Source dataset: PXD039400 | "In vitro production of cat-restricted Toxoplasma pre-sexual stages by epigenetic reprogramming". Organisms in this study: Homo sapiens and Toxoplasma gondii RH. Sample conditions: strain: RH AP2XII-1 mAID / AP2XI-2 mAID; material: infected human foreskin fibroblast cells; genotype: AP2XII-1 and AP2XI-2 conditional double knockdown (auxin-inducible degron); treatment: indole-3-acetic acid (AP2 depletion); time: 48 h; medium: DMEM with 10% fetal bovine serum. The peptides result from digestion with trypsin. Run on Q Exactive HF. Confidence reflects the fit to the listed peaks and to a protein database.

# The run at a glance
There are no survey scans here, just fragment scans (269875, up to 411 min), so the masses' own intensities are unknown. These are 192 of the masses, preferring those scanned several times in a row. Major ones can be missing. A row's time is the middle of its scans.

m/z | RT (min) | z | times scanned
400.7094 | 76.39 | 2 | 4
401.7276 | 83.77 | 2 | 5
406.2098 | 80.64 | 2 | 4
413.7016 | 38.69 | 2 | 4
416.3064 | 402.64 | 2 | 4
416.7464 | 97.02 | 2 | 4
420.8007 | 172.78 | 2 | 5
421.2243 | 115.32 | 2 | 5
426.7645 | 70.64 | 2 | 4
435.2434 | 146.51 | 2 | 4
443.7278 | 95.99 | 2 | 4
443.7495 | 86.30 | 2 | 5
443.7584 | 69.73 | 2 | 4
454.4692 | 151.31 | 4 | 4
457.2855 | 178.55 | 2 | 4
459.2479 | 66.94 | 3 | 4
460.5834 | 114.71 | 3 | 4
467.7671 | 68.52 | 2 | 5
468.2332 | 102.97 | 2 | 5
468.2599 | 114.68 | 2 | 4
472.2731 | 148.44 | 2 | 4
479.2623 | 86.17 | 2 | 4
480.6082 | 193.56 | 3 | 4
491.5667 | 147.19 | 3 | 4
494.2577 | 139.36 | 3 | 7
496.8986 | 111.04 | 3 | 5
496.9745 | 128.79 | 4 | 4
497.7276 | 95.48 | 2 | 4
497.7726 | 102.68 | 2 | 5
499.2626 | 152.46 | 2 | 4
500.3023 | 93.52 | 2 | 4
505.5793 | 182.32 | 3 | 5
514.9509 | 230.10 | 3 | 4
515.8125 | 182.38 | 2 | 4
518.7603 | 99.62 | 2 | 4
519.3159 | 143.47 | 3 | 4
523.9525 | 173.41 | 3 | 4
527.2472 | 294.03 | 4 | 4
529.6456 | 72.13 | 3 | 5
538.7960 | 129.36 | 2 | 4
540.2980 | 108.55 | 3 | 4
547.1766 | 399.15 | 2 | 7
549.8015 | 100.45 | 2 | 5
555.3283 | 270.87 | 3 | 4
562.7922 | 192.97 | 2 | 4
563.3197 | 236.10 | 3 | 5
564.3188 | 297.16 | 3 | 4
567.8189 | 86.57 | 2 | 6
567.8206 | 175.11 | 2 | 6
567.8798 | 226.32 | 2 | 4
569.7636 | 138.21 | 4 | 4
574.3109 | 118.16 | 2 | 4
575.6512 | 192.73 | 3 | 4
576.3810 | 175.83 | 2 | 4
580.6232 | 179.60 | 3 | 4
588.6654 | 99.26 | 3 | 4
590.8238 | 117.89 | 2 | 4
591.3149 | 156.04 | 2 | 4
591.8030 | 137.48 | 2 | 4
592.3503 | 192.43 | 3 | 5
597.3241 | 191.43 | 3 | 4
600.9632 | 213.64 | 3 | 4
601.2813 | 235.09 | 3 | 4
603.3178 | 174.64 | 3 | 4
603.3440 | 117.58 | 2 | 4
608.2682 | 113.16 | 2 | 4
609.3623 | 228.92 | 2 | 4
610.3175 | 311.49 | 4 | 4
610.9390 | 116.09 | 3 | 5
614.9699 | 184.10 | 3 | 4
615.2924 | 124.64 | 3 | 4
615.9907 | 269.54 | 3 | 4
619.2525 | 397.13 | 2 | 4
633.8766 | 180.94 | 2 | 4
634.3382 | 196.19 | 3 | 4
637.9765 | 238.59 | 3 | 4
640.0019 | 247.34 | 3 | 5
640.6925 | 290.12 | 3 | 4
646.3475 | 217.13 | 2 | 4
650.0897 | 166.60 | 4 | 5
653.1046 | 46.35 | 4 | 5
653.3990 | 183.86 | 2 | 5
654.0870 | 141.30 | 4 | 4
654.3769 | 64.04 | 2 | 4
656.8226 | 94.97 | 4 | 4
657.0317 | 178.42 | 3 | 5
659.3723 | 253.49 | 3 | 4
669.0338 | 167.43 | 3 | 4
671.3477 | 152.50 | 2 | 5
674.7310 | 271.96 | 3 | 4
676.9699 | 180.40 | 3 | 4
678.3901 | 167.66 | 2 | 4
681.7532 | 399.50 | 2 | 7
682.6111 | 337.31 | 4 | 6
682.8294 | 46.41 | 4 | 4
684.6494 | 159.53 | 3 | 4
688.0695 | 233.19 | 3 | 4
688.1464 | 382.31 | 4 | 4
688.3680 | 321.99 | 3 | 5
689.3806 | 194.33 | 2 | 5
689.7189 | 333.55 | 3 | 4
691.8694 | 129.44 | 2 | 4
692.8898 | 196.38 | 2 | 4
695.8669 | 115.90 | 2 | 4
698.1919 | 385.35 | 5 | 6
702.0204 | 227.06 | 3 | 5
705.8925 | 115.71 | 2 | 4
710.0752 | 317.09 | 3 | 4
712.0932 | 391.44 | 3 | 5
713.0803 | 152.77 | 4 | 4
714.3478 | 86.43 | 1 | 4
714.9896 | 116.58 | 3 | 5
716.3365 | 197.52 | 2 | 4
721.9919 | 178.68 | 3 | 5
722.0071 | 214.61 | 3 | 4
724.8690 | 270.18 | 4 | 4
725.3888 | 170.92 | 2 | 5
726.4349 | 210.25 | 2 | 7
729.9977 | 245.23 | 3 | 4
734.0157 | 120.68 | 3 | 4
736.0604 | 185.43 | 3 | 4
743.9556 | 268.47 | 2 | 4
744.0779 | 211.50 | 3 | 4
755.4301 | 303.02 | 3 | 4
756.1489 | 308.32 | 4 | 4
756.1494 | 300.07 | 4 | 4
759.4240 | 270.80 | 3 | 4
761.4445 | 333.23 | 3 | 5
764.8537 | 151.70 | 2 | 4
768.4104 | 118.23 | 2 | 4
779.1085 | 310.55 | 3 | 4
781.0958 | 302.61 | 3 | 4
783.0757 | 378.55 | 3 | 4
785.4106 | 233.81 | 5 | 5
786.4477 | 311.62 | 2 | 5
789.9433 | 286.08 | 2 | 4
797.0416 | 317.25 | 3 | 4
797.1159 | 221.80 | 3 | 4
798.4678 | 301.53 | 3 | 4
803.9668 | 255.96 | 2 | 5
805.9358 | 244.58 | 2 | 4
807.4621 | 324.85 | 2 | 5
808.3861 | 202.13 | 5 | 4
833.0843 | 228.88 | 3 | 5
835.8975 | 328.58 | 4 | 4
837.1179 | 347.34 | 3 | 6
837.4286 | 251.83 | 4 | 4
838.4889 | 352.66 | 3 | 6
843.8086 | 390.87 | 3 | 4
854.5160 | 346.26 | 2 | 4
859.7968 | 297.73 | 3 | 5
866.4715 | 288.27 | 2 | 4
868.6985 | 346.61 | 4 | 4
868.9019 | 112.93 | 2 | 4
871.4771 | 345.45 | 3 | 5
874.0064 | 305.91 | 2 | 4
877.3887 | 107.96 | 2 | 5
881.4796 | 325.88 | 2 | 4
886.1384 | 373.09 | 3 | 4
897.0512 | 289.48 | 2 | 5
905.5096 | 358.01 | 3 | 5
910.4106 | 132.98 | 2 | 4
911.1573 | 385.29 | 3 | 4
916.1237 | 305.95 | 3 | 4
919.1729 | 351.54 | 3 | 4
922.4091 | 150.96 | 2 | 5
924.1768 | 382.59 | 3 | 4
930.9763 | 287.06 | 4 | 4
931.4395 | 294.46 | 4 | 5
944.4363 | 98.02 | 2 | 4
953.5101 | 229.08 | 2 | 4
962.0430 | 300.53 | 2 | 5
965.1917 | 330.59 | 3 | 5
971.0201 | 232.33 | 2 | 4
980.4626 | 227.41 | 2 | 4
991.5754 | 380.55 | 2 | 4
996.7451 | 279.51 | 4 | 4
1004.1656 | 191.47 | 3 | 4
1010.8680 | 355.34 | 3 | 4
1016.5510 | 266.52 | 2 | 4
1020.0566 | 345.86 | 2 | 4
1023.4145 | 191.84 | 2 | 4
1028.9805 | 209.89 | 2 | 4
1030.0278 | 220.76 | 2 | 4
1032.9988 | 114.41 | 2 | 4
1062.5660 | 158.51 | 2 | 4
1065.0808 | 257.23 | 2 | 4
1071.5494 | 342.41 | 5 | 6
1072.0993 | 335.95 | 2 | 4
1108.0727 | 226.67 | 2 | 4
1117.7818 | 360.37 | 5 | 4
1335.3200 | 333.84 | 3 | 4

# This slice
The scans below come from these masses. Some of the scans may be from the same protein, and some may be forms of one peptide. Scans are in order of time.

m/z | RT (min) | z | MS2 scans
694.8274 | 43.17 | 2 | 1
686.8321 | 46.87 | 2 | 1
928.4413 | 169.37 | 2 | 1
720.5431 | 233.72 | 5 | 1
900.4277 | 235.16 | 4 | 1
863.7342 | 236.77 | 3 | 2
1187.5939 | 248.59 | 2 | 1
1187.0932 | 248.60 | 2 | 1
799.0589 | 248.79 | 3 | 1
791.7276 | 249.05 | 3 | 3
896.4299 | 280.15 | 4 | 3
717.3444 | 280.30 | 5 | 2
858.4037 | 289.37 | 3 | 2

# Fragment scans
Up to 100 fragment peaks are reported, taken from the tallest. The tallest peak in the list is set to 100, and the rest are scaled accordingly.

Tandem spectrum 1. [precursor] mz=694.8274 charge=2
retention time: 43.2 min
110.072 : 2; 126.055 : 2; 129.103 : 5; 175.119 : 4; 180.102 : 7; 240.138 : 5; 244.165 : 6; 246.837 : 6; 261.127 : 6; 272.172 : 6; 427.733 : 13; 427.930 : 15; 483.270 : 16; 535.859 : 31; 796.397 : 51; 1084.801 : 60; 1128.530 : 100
Fragment matches:
1128.530 y11+
796.397 y7+
483.270 y4+
272.172 y2+
261.127 b2+
175.119 y1+
Match: IM(+15.99)SSSAPSEPNPR - 0.90
From: Uncharacterized protein (BN1205_030370, B9PZT0, Toxoplasma gondii)

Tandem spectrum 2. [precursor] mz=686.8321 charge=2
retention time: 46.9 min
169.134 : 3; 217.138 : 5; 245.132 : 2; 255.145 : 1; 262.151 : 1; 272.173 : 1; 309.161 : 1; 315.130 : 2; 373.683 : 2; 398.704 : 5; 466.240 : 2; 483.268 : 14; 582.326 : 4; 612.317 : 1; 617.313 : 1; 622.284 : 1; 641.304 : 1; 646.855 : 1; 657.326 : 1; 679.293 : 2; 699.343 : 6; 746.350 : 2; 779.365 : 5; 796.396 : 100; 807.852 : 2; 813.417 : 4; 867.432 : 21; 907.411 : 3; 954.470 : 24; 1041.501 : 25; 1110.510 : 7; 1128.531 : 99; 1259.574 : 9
Relative to scan 1, this peptide measures about 15.99 Da lighter. Recurring here: that scan's y2+, y4+, y7+ and y11+. Shifted by that mass: scan 1's b2+ to 245.132.
Fragment matches:
796.396 y7+
1128.531 y11+
1041.501 y10+
954.470 y9+
867.432 y8+
483.268 y4+
1259.574 y12+
1110.510 y11-H2O+
699.343 y6+
217.138 a2+
398.704 y7++
779.365 y7-NH3+
245.132 b2+
466.240 y4-NH3+
272.173 y2+
612.317 y5+
622.284 int. PSEPNP
255.145 y2-NH3+
Match: IMSSSAPSEPNPR - 0.99
From: Uncharacterized protein (BN1205_030370, B9PZT0, Toxoplasma gondii)

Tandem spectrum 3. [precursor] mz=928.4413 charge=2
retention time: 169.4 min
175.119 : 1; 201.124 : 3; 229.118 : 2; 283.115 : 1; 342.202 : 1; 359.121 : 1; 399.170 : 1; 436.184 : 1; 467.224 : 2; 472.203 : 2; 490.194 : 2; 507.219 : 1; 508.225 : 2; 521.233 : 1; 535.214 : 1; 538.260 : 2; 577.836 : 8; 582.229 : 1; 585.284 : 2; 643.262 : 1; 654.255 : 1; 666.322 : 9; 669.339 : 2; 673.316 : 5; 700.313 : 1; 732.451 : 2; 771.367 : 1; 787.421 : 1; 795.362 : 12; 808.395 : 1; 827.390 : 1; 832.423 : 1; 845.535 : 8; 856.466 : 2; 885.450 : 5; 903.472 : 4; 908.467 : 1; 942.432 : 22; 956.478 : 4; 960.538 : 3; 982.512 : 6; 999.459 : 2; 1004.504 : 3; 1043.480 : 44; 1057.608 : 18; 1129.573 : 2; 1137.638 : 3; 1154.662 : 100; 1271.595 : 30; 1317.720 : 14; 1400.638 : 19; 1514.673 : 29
Fragment matches:
1043.480 y8+
1271.595 y10+
1514.673 y12+
942.432 y7+
1400.638 y11+
795.362 y6+
666.322 y5+
201.124 a2+
229.118 b2+
585.284 b5+
538.260 y4+
472.203 int. LNED
467.224 y3+
175.119 y1+
700.313 b6+
359.121 int. NED
342.202 b3+
521.233 y4-NH3+
Match: DILNEDLTFEQAYER - 0.99
From: Uncharacterized protein (BN1205_030370, B9PZT0, Toxoplasma gondii)

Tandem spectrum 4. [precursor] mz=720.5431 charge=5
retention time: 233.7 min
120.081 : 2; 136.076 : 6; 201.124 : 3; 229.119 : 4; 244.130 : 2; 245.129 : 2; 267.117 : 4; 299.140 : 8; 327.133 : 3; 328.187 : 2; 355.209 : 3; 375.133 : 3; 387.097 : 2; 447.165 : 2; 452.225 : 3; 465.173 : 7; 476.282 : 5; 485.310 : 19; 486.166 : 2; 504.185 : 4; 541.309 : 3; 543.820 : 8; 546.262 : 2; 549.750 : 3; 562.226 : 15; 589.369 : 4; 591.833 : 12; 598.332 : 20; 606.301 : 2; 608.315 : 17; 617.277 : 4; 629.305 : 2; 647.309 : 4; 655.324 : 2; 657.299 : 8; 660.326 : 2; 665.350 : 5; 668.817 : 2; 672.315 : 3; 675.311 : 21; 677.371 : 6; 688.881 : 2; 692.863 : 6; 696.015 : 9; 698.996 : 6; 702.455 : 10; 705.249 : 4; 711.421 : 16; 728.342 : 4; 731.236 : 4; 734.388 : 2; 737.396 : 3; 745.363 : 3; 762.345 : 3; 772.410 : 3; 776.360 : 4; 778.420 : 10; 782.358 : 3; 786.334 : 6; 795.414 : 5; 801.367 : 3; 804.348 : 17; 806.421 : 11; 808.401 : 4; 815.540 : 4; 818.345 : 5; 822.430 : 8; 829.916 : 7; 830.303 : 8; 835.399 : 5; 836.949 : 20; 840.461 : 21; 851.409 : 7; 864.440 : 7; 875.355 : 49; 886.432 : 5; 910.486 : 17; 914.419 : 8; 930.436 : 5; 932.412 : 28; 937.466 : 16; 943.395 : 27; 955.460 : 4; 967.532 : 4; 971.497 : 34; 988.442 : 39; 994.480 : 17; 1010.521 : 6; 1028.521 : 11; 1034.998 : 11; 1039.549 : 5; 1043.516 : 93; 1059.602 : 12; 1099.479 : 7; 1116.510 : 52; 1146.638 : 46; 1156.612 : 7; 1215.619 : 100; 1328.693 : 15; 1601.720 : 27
Fragment matches:
1043.516 y17++
932.412 b8+
675.311 b6+
485.310 y4+
804.348 b7+
937.466 y15++
562.226 b5+
1034.998 y17-NH3++
806.421 y13++
1028.521 y8+
696.015 y17+++
657.299 b6-H2O+
1099.479 b19-NH3++
465.173 b4+
1156.612 y9+
136.076 imm(Y)
1010.521 y8-H2O+
786.334 b7-H2O+
692.863 y11++
835.399 y21+++
776.360 a7+
737.396 y6+
447.165 b4-H2O+
120.081 imm(F)
Match: HPDDPLEQYGLTM(+15.99)PDFDNLLDKYQHDPQIK - 0.90
From: Uncharacterized protein (BN1205_030370, B9PZT0, Toxoplasma gondii)
Likely interfering peptide: YYEC(+57.02)DVLPFMEIGSVAHK (3+, m/z 720.01): b2+ 327.133, y3+ 355.209, y5+ 541.309, y6+ 598.332, b5+ 731.236, b6+ 830.303, y8+ 840.461, y9+ 971.497, y11+ 1215.619

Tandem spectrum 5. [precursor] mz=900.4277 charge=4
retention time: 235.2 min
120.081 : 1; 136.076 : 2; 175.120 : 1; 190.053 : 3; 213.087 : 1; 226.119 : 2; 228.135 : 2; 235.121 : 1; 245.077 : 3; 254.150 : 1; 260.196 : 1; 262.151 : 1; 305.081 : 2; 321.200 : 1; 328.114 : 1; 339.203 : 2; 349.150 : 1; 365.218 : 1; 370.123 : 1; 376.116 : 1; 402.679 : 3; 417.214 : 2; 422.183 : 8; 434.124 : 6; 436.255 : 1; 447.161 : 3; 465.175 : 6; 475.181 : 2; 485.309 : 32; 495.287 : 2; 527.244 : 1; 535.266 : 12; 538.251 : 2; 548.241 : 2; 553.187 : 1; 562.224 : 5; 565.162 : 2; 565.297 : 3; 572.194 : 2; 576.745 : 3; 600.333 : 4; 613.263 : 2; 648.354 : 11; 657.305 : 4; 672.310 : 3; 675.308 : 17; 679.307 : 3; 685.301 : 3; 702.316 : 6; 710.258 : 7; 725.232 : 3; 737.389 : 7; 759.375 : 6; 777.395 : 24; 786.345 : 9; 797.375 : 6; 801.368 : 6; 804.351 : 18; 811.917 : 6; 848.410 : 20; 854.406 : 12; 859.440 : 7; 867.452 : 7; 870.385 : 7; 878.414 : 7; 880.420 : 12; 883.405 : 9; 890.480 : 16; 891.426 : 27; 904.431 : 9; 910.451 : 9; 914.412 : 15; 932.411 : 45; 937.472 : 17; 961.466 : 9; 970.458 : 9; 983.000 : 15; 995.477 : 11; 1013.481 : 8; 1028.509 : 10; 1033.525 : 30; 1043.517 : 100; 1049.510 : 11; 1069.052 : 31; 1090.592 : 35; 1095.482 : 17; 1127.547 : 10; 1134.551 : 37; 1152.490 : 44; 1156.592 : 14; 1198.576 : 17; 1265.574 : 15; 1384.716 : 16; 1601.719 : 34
The same neutral mass as scan 4, in a different charge state. The peaks in common include that scan's b7+, b8+, y4+, y6+, y8+, y9+, y15++ and y17++.
Fragment matches:
1043.517 y17++
932.411 b8+
1152.490 b10+
485.309 y4+
848.410 y7-NH3+
804.351 b7+
1095.482 b9+
937.472 y15++
675.308 b6+
1384.716 y11+
1265.574 b11+
914.412 b8-H2O+
1156.592 y9+
1028.509 y8+
786.345 b7-H2O+
737.389 y6+
465.175 b4+
562.224 b5+
657.305 b6-H2O+
600.333 y5+
576.745 b10++
402.679 b7++
447.161 b4-H2O+
548.241 b9++
136.076 imm(Y)
339.203 int. PQI
475.181 int. PDFD
226.119 int. PQ
228.135 int. NL
538.251 int. PDDPL
235.121 b2+
120.081 imm(F)
260.196 y2+
328.114 int. PDD
349.150 int. QYG
213.087 int. PD
Match: HPDDPLEQYGLTM(+15.99)PDFDNLLDKYQHDPQIK - 0.99
From: Uncharacterized protein (BN1205_030370, B9PZT0, Toxoplasma gondii)

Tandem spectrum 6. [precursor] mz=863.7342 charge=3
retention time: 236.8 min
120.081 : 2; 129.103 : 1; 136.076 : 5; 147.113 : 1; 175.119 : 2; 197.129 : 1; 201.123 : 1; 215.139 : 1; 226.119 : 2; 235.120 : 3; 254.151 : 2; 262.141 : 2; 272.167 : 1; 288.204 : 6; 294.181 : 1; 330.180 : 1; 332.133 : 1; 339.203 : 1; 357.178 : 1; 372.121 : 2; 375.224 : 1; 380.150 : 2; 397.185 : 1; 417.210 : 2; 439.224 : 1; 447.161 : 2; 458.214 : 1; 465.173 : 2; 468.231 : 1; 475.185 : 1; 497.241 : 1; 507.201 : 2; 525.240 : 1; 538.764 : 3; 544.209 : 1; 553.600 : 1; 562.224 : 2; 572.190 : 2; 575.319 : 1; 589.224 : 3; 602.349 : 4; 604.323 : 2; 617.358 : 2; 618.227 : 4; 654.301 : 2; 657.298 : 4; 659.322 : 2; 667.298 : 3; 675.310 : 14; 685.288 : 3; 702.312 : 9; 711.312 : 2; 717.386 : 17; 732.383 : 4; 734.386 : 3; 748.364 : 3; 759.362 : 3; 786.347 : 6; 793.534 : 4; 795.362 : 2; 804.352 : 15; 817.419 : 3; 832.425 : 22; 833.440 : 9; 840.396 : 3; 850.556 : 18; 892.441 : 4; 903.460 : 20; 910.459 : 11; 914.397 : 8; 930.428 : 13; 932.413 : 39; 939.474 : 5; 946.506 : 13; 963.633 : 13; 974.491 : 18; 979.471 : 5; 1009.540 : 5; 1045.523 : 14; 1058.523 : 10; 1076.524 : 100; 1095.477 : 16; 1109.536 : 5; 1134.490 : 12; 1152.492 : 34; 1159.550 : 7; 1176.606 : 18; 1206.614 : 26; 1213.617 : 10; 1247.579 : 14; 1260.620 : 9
Relative to scan 4, the neutral mass is about 1009.50 Da lighter. The peaks in common include scan 4's b4+, b5+, b6+, b7+ and b8+. Moved by the same mass, divided by the ion's charge: scan 4's y9+ to 147.113 (y1+ here), y17++ to 538.764 (y9++ here).
Fragment matches:
1076.524 y9+
932.413 b8+
1152.492 b10+
717.386 y6+
1095.477 b9+
804.352 b7+
675.310 b6+
1247.579 b11-H2O+
1134.490 b10-H2O+
1058.523 y9-H2O+
702.312 int. PDFDNL
914.397 b8-H2O+
786.347 b7-H2O+
979.471 y8+
136.076 imm(Y)
602.349 y5+
657.298 b6-H2O+
538.764 y9++
667.298 int. PDDPLE
589.224 int. PDFDN
235.120 b2+
562.224 b5+
120.081 imm(F)
465.173 b4+
654.301 y11-NH3++
447.161 b4-H2O+
262.141 y2+
332.133 b3-H2O+
375.224 y3+
129.103 y1-H2O+
544.209 b5-H2O+
475.185 int. PDFD
147.113 y1+
197.129 int. LT-H2O
215.139 int. LT
Match: HPDDPLEQYGLTM(+15.99)PDFDNLLDK - 0.99
From: Uncharacterized protein (BN1205_030370, B9PZT0, Toxoplasma gondii)
Likely interfering peptide: FSLFGLGGEPGGGAAGPAAAADGGTVDLR (3+, m/z 863.43): y1+ 175.119, y2+ 288.204, y9+ 903.460, y10+ 974.491, y11+ 1045.523, y13+ 1213.617

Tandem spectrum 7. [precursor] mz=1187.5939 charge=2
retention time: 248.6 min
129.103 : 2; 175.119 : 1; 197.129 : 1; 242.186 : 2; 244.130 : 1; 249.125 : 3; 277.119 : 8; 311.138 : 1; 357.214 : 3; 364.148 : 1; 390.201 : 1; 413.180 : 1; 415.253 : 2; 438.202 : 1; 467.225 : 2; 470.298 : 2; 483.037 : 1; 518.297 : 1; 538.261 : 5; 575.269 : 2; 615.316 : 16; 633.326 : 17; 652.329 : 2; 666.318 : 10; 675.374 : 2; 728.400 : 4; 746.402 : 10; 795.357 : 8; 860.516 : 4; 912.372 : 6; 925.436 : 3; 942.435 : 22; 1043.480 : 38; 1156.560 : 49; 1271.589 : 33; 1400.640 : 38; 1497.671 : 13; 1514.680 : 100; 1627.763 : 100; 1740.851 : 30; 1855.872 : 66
Fragment matches:
1627.763 y13+
1514.680 y12+
1855.872 y15+
1156.560 y9+
1043.480 y8+
1400.640 y11+
1271.589 y10+
1740.851 y14+
942.435 y7+
633.326 b5+
615.316 b5-H2O+
746.402 b6+
666.318 y5+
277.119 b2+
795.357 y6+
538.261 y4+
728.400 b6-H2O+
249.125 a2+
357.214 int. IKD
467.225 y3+
470.298 int. IKDI
242.186 int. IK
390.201 b3+
518.297 b4+
364.148 int. AYE
175.119 y1+
244.130 int. KD
Match: EFIKDILNEDLTFEQAYER at M+1 - 0.99
From: Uncharacterized protein (BN1205_030370, B9PZT0, Toxoplasma gondii)

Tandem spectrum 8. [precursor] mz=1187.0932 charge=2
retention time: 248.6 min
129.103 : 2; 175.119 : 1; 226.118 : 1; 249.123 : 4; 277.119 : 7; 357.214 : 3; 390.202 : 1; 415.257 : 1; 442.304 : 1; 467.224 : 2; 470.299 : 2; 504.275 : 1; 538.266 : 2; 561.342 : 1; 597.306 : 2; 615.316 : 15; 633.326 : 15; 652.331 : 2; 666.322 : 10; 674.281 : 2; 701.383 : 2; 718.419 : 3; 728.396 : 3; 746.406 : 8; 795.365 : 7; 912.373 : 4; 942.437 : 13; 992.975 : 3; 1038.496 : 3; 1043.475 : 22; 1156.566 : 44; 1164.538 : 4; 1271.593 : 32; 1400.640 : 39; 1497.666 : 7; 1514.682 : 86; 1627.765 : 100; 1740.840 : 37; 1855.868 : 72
Against scan 3, this peptide measures about 517.30 Da heavier. Shared peaks include that scan's y4+, y5+, y6+, y7+, y8+, y10+, y11+ and y12+. Shifted by that mass: scan 3's b2+ to 746.406 (b6+ here).
Fragment matches:
1627.765 y13+
1514.682 y12+
1855.868 y15+
1156.566 y9+
1400.640 y11+
1740.840 y14+
1271.593 y10+
1043.475 y8+
633.326 b5+
615.316 b5-H2O+
942.437 y7+
666.322 y5+
746.406 b6+
1497.666 y12-NH3+
277.119 b2+
795.365 y6+
249.123 a2+
728.396 b6-H2O+
357.214 int. IKD
718.419 a6+
538.266 y4+
467.224 y3+
470.299 int. IKDI
390.202 b3+
175.119 y1+
Match: EFIKDILNEDLTFEQAYER - 0.99
From: Uncharacterized protein (BN1205_030370, B9PZT0, Toxoplasma gondii)

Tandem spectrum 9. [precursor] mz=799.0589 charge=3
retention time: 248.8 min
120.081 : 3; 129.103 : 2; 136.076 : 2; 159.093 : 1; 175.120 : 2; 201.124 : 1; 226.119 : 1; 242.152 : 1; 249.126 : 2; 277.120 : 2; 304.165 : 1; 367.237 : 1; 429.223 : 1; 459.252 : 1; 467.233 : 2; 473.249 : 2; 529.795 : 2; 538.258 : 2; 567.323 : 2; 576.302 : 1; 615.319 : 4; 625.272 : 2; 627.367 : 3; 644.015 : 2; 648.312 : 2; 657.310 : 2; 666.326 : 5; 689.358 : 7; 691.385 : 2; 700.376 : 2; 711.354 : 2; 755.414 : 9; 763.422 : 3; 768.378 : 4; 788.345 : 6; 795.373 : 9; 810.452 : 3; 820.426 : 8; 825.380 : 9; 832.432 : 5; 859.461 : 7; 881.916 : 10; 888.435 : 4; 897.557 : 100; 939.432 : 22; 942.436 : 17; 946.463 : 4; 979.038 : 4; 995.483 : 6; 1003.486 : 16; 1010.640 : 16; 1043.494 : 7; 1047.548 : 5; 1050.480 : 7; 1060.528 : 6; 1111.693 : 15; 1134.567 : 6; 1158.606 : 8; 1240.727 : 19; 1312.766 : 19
Relative to scan 8, the neutral mass is about 21.98 Da heavier. The peaks in common include scan 8's b2+, y1+, y3+, y4+, y5+, y6+, y7+ and y8+.
Fragment matches:
939.432 y15++
942.436 y7+
1003.486 y16++
881.916 y14++
825.380 y13++
795.373 y6+
1043.494 y8+
666.326 y5+
615.319 b5-H2O+
120.081 imm(F)
249.126 a2+
538.258 y4+
648.312 y5-H2O+
467.233 y3+
175.120 y1+
136.076 imm(Y)
277.120 b2+
304.165 y2+
Match: EFIKDILNEDLTFEQAYER plus a sodium ion in place of a proton (+21.982 Da), site not determined - 0.90
From: Uncharacterized protein (BN1205_030370, B9PZT0, Toxoplasma gondii)

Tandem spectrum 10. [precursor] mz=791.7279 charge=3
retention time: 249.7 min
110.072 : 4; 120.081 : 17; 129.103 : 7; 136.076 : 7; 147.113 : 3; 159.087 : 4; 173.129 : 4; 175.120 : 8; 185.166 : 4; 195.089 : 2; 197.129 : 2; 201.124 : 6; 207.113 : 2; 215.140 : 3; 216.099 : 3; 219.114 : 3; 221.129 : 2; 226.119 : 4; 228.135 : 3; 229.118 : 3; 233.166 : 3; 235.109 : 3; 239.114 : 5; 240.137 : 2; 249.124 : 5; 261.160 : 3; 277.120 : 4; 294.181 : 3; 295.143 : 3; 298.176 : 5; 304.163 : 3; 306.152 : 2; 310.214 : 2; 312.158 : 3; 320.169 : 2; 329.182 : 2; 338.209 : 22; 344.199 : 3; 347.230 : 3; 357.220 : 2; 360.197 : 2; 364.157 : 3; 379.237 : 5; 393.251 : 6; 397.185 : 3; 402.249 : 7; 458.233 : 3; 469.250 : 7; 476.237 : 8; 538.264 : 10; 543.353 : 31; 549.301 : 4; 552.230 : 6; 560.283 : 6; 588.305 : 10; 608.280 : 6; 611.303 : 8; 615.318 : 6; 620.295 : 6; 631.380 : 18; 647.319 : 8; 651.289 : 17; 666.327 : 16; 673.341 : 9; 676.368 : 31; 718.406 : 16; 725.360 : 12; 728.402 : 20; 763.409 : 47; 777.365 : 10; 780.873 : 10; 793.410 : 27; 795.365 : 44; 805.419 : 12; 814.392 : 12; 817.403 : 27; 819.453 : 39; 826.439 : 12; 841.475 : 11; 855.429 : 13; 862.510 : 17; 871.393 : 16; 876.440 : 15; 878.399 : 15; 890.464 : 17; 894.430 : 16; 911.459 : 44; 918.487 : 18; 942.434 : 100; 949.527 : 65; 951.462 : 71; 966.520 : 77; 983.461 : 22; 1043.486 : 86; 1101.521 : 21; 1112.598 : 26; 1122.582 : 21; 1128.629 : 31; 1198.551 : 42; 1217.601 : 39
Same neutral mass as scan 8, in a different charge state. Shared peaks include that scan's b2+, y1+, y4+, y5+, y6+, y7+ and y8+.
Fragment matches:
942.434 y7+
1043.486 y8+
795.365 y6+
1217.601 b10+
1122.582 y18++
728.402 b6-H2O+
120.081 imm(F)
666.327 y5+
814.392 y13++
841.475 b7-H2O+
777.365 y6-H2O+
538.264 y4+
175.120 y1+
136.076 imm(Y)
615.318 b5-H2O+
249.124 a2+
277.120 b2+
304.163 y2+
Match: EFIKDILNEDLTFEQAYER - 0.99
From: Uncharacterized protein (BN1205_030370, B9PZT0, Toxoplasma gondii)

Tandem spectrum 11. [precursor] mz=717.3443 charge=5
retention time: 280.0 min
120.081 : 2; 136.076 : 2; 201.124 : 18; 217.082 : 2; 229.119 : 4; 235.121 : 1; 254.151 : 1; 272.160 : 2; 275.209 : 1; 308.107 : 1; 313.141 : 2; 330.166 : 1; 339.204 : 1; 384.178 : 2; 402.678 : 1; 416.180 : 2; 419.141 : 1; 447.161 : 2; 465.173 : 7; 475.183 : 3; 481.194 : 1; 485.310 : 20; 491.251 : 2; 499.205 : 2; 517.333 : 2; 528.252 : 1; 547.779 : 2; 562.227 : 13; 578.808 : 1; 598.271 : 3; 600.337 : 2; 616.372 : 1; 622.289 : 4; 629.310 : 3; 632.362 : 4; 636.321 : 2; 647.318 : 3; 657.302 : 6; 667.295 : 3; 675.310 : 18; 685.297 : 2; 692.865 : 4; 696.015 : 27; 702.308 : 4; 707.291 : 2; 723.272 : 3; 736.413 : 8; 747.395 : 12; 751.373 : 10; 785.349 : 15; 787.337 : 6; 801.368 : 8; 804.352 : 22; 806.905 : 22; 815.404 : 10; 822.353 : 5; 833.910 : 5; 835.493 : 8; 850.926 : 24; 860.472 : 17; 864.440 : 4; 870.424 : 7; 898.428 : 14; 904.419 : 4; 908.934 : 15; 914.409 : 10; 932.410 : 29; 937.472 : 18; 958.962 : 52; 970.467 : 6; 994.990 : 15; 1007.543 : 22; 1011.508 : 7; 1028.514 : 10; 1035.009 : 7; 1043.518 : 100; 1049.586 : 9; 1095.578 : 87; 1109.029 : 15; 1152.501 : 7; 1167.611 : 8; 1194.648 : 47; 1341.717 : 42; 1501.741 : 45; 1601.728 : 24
Against scan 4, the neutral mass is about 15.99 Da lighter. Recurring here: scan 4's b7+, b8+, y4+, y8+, y11++, y15++, y17++ and y17+++.
Fragment matches:
1043.518 y17++
932.410 b8+
696.015 y17+++
804.352 b7+
485.310 y4+
937.472 y15++
675.310 b6+
994.990 y16++
1109.029 y18++
562.227 b5+
1028.514 y8+
914.409 b8-H2O+
1152.501 b10+
465.173 b4+
1035.009 y17-NH3++
657.302 b6-H2O+
692.865 y11++
904.419 a8+
702.308 int. PDFDNL
475.183 int. PDFD
647.318 a6+
667.295 int. PDDPLE
447.161 b4-H2O+
136.076 imm(Y)
272.160 int. GLT
636.321 y10++
600.337 y5+
120.081 imm(F)
402.678 b7++
578.808 y9++
254.151 int. GLT-H2O
339.204 int. PQI
235.121 b2+
Match: HPDDPLEQYGLTMPDFDNLLDKYQHDPQIK - 0.99
From: Uncharacterized protein (BN1205_030370, B9PZT0, Toxoplasma gondii)

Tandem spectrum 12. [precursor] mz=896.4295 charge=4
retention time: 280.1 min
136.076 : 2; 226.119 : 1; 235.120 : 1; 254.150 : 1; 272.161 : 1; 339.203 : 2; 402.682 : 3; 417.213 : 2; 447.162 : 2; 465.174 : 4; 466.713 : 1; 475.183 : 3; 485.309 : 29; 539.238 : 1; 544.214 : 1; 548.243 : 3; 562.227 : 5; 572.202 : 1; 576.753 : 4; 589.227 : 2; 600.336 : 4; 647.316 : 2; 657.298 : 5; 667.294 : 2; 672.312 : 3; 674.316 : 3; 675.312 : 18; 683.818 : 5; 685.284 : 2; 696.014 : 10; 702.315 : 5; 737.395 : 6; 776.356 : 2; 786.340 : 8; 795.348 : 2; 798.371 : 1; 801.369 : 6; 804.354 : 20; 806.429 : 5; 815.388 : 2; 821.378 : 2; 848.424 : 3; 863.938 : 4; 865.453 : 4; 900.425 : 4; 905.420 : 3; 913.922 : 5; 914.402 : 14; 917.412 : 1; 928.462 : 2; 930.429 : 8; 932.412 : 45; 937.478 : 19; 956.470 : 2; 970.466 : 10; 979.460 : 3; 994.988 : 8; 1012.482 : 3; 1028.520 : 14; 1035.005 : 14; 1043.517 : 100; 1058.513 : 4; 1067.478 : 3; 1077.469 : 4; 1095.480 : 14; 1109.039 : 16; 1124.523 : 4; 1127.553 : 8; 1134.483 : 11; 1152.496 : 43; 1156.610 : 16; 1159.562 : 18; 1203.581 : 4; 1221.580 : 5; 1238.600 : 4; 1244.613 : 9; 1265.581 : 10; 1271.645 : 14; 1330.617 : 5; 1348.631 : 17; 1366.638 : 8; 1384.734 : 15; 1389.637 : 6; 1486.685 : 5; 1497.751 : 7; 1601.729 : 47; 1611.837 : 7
Same neutral mass as scan 11, at another charge and at about the same time. The peaks in common include scan 11's y4+, y5+, y8+, y15++, y16++, y17++, y17+++ and y18++.
Fragment matches:
1043.517 y17++
932.412 b8+
1152.496 b10+
485.309 y4+
804.354 b7+
937.478 y15++
675.312 b6+
1159.562 y19++
1348.631 b12-H2O+
1156.610 y9+
1109.039 y18++
1384.734 y11+
1271.645 y10+
1035.005 y17-NH3++
914.402 b8-H2O+
1095.480 b9+
1028.520 y8+
1134.483 b10-H2O+
1265.581 b11+
696.014 y17+++
1244.613 y21++
786.340 b7-H2O+
1366.638 b12+
994.988 y16++
737.395 y6+
806.429 y13++
702.315 int. PDFDNL
562.227 b5+
683.818 b12++
657.298 b6-H2O+
465.174 b4+
576.753 b10++
865.453 y7+
863.938 y14++
1077.469 b9-H2O+
600.336 y5+
848.424 y7-NH3+
475.183 int. PDFD
1067.478 a9+
402.682 b7++
548.243 b9++
667.294 int. PDDPLE
589.227 int. PDFDN
136.076 imm(Y)
339.203 int. PQI
447.162 b4-H2O+
776.356 a7+
647.316 a6+
254.150 int. GLT-H2O
466.713 b8++
226.119 int. PQ
544.214 b5-H2O+
235.120 b2+
272.161 int. GLT
539.238 b9-H2O++
Match: HPDDPLEQYGLTMPDFDNLLDKYQHDPQIK - 0.99
From: Uncharacterized protein (BN1205_030370, B9PZT0, Toxoplasma gondii)

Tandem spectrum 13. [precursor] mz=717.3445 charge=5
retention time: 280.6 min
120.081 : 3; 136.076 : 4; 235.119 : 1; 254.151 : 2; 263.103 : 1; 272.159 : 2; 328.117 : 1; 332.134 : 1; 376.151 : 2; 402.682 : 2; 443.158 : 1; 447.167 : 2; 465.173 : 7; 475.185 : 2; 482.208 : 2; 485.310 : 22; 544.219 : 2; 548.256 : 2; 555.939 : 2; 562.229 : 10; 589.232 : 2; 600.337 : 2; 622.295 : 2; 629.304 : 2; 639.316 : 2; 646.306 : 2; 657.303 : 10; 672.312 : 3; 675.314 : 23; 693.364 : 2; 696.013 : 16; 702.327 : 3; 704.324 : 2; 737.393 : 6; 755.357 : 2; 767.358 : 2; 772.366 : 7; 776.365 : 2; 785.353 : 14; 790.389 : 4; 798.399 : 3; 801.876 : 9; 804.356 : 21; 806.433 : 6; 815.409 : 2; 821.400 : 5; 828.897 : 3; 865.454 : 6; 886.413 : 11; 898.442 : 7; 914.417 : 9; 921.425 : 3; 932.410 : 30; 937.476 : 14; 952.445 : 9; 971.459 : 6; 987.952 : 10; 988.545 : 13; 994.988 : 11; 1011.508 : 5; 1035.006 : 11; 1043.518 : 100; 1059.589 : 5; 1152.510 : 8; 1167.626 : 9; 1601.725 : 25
The same precursor as scan 11. Shared peaks include that scan's b8+, b10+, y4+, y5+, y15++, y16++, y17++ and y17+++.
Fragment matches:
1043.518 y17++
932.410 b8+
675.314 b6+
485.310 y4+
804.356 b7+
696.013 y17+++
937.476 y15++
1035.006 y17-NH3++
994.988 y16++
657.303 b6-H2O+
562.229 b5+
914.417 b8-H2O+
1152.510 b10+
465.173 b4+
806.433 y13++
865.454 y7+
737.393 y6+
1011.508 y8-NH3+
136.076 imm(Y)
120.081 imm(F)
447.167 b4-H2O+
272.159 int. GLT
600.337 y5+
544.219 b5-H2O+
475.185 int. PDFD
402.682 b7++
254.151 int. GLT-H2O
332.134 b3-H2O+
235.119 b2+
263.103 int. DF
328.117 int. PDD
Match: HPDDPLEQYGLTMPDFDNLLDKYQHDPQIK - 0.99
From: Uncharacterized protein (BN1205_030370, B9PZT0, Toxoplasma gondii)

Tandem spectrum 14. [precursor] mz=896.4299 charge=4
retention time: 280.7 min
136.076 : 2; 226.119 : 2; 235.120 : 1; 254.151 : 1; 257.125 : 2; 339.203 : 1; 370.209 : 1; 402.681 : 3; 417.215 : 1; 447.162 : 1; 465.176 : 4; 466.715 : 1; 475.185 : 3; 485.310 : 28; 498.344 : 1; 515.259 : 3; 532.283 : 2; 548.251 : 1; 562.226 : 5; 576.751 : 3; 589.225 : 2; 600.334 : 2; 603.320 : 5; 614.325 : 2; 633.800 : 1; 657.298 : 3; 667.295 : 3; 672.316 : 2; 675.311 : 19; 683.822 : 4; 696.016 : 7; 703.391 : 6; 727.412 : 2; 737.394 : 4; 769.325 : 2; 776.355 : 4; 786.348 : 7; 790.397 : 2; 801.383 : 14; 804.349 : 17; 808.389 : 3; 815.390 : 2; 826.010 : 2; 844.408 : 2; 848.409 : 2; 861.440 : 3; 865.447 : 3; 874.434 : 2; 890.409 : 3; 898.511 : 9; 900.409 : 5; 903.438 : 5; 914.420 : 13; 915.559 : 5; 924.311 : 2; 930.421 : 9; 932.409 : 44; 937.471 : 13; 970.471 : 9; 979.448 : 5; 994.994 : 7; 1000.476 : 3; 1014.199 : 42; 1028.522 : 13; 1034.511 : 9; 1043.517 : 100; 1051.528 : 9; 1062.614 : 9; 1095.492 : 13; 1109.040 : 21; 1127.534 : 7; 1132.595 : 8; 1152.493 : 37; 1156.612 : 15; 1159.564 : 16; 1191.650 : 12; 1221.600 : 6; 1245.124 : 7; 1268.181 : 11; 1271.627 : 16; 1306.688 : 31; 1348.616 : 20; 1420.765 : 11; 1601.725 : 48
The same precursor as scan 12. The peaks in common include that scan's y9+, y10+, y15++, y16++, y17++, y17+++, y18++ and y19++.
Fragment matches:
1043.517 y17++
932.409 b8+
1152.493 b10+
485.310 y4+
1109.040 y18++
1348.616 b12-H2O+
675.311 b6+
804.349 b7+
1159.564 y19++
1271.627 y10+
1156.612 y9+
1028.522 y8+
1095.492 b9+
937.471 y15++
1034.511 y17-H2O++
786.348 b7-H2O+
994.994 y16++
696.016 y17+++
562.226 b5+
737.394 y6+
683.822 b12++
776.355 a7+
465.176 b4+
865.447 y7+
657.298 b6-H2O+
576.751 b10++
402.681 b7++
667.295 int. PDDPLE
475.185 int. PDFD
136.076 imm(Y)
589.225 int. PDFDN
600.334 y5+
226.119 int. PQ
447.162 b4-H2O+
466.715 b8++
339.203 int. PQI
235.120 b2+
548.251 b9++
Match: HPDDPLEQYGLTMPDFDNLLDKYQHDPQIK - 0.99
From: Uncharacterized protein (BN1205_030370, B9PZT0, Toxoplasma gondii)

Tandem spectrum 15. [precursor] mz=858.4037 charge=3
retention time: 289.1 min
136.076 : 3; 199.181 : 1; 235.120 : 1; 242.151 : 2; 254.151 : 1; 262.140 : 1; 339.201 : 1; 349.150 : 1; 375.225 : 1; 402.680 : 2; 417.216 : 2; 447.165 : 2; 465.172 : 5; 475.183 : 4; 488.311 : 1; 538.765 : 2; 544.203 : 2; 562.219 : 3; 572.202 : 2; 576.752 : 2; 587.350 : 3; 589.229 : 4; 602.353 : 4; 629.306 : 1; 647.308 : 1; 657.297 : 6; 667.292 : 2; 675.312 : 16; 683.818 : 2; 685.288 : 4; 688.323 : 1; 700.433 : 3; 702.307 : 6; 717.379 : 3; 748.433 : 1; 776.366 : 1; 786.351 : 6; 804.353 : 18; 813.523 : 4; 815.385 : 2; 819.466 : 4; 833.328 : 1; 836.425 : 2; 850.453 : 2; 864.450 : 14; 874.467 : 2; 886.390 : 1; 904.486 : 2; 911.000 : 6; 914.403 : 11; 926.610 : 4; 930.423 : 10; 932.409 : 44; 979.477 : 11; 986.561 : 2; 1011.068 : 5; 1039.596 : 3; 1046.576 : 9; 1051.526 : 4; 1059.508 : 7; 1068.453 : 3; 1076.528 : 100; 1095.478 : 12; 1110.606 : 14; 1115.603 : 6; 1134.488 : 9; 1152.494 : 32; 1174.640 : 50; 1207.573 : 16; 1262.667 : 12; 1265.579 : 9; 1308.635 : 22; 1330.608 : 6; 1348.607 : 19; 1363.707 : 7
Relative to scan 6, the neutral mass is about 15.99 Da lighter. Shared peaks include scan 6's b10+, y2+, y3+, y5+, y6+, y8+, y9+ and y9++.
Fragment matches:
1076.528 y9+
932.409 b8+
1152.494 b10+
1308.635 y11+
1348.607 b12-H2O+
804.353 b7+
675.312 b6+
1207.573 y10+
864.450 y7+
1095.478 b9+
979.477 y8+
914.403 b8-H2O+
1265.579 b11+
1134.488 b10-H2O+
1059.508 y9-NH3+
702.307 int. PDFDNL
657.297 b6-H2O+
786.351 b7-H2O+
465.172 b4+
589.229 int. PDFDN
475.183 int. PDFD
602.353 y5+
717.379 y6+
562.219 b5+
136.076 imm(Y)
538.765 y9++
402.680 b7++
683.818 b12++
667.292 int. PDDPLE
447.165 b4-H2O+
576.752 b10++
375.225 y3+
488.311 y4+
349.150 int. QYG
235.120 b2+
262.140 y2+
Match: HPDDPLEQYGLTMPDFDNLLDK - 0.99
From: Uncharacterized protein (BN1205_030370, B9PZT0, Toxoplasma gondii)

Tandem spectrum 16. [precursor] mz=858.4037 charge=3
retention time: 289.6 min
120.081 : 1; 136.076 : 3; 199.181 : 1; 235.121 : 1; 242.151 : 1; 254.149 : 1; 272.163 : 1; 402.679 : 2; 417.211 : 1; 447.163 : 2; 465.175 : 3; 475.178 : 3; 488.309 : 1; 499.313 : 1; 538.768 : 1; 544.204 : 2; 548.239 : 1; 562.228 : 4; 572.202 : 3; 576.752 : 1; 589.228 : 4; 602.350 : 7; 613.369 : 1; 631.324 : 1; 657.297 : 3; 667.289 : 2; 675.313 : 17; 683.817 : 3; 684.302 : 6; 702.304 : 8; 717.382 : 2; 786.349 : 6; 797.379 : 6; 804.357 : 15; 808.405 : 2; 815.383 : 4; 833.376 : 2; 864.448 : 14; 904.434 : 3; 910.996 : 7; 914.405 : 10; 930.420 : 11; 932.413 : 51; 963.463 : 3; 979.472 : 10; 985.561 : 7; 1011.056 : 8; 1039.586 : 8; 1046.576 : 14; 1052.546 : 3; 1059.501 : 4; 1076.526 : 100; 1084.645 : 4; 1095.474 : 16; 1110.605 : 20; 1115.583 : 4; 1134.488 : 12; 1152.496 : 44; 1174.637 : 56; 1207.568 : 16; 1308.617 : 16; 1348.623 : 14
Same precursor as scan 15. Recurring here: that scan's y5+, y6+, y7+, y8+, y9+, y9++, y10+ and y11+.
Fragment matches:
1076.526 y9+
932.413 b8+
1152.496 b10+
675.313 b6+
1095.474 b9+
1207.568 y10+
1308.617 y11+
804.357 b7+
1348.623 b12-H2O+
864.448 y7+
1134.488 b10-H2O+
979.472 y8+
914.405 b8-H2O+
602.350 y5+
786.349 b7-H2O+
589.228 int. PDFDN
1059.501 y9-NH3+
562.228 b5+
136.076 imm(Y)
657.297 b6-H2O+
465.175 b4+
683.817 b12++
402.679 b7++
447.163 b4-H2O+
717.382 y6+
120.081 imm(F)
576.752 b10++
538.768 y9++
235.121 b2+
254.149 int. GLT-H2O
272.163 int. GLT
548.239 b9++
488.309 y4+
Match: HPDDPLEQYGLTMPDFDNLLDK - 0.99
From: Uncharacterized protein (BN1205_030370, B9PZT0, Toxoplasma gondii)

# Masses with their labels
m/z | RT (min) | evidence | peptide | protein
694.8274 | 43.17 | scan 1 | IM(+15.99)SSSAPSEPNPR | Uncharacterized protein (B9PZT0)
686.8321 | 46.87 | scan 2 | IMSSSAPSEPNPR | Uncharacterized protein (B9PZT0)
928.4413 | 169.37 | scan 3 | DILNEDLTFEQAYER | Uncharacterized protein (B9PZT0)
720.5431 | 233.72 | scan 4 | HPDDPLEQYGLTM(+15.99)PDFDNLLDKYQHDPQIK | Uncharacterized protein (B9PZT0)
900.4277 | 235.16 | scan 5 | HPDDPLEQYGLTM(+15.99)PDFDNLLDKYQHDPQIK | Uncharacterized protein (B9PZT0)
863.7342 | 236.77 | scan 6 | HPDDPLEQYGLTM(+15.99)PDFDNLLDK | Uncharacterized protein (B9PZT0)
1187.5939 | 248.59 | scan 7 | EFIKDILNEDLTFEQAYER at M+1 | Uncharacterized protein (B9PZT0)
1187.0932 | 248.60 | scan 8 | EFIKDILNEDLTFEQAYER | Uncharacterized protein (B9PZT0)
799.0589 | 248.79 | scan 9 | EFIKDILNEDLTFEQAYER, carrying a sodium ion in place of a proton (+21.982 Da) at an undetermined site | Uncharacterized protein (B9PZT0)
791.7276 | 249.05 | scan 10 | EFIKDILNEDLTFEQAYER | Uncharacterized protein (B9PZT0)
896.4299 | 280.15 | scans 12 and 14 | HPDDPLEQYGLTMPDFDNLLDKYQHDPQIK | Uncharacterized protein (B9PZT0)
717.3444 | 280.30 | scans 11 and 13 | HPDDPLEQYGLTMPDFDNLLDKYQHDPQIK | Uncharacterized protein (B9PZT0)
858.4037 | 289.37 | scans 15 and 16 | HPDDPLEQYGLTMPDFDNLLDK | Uncharacterized protein (B9PZT0)

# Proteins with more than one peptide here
- Scans 1, 2, 3, 4, 5, 6, 7, 8, 9, 10, 11, 12, 13, 14, 15 and 16: 5 peptides of Uncharacterized protein (BN1205_030370, B9PZT0, Toxoplasma gondii). These scans cover residues 72-90, 95-124 and 130-142 of its 244 residues.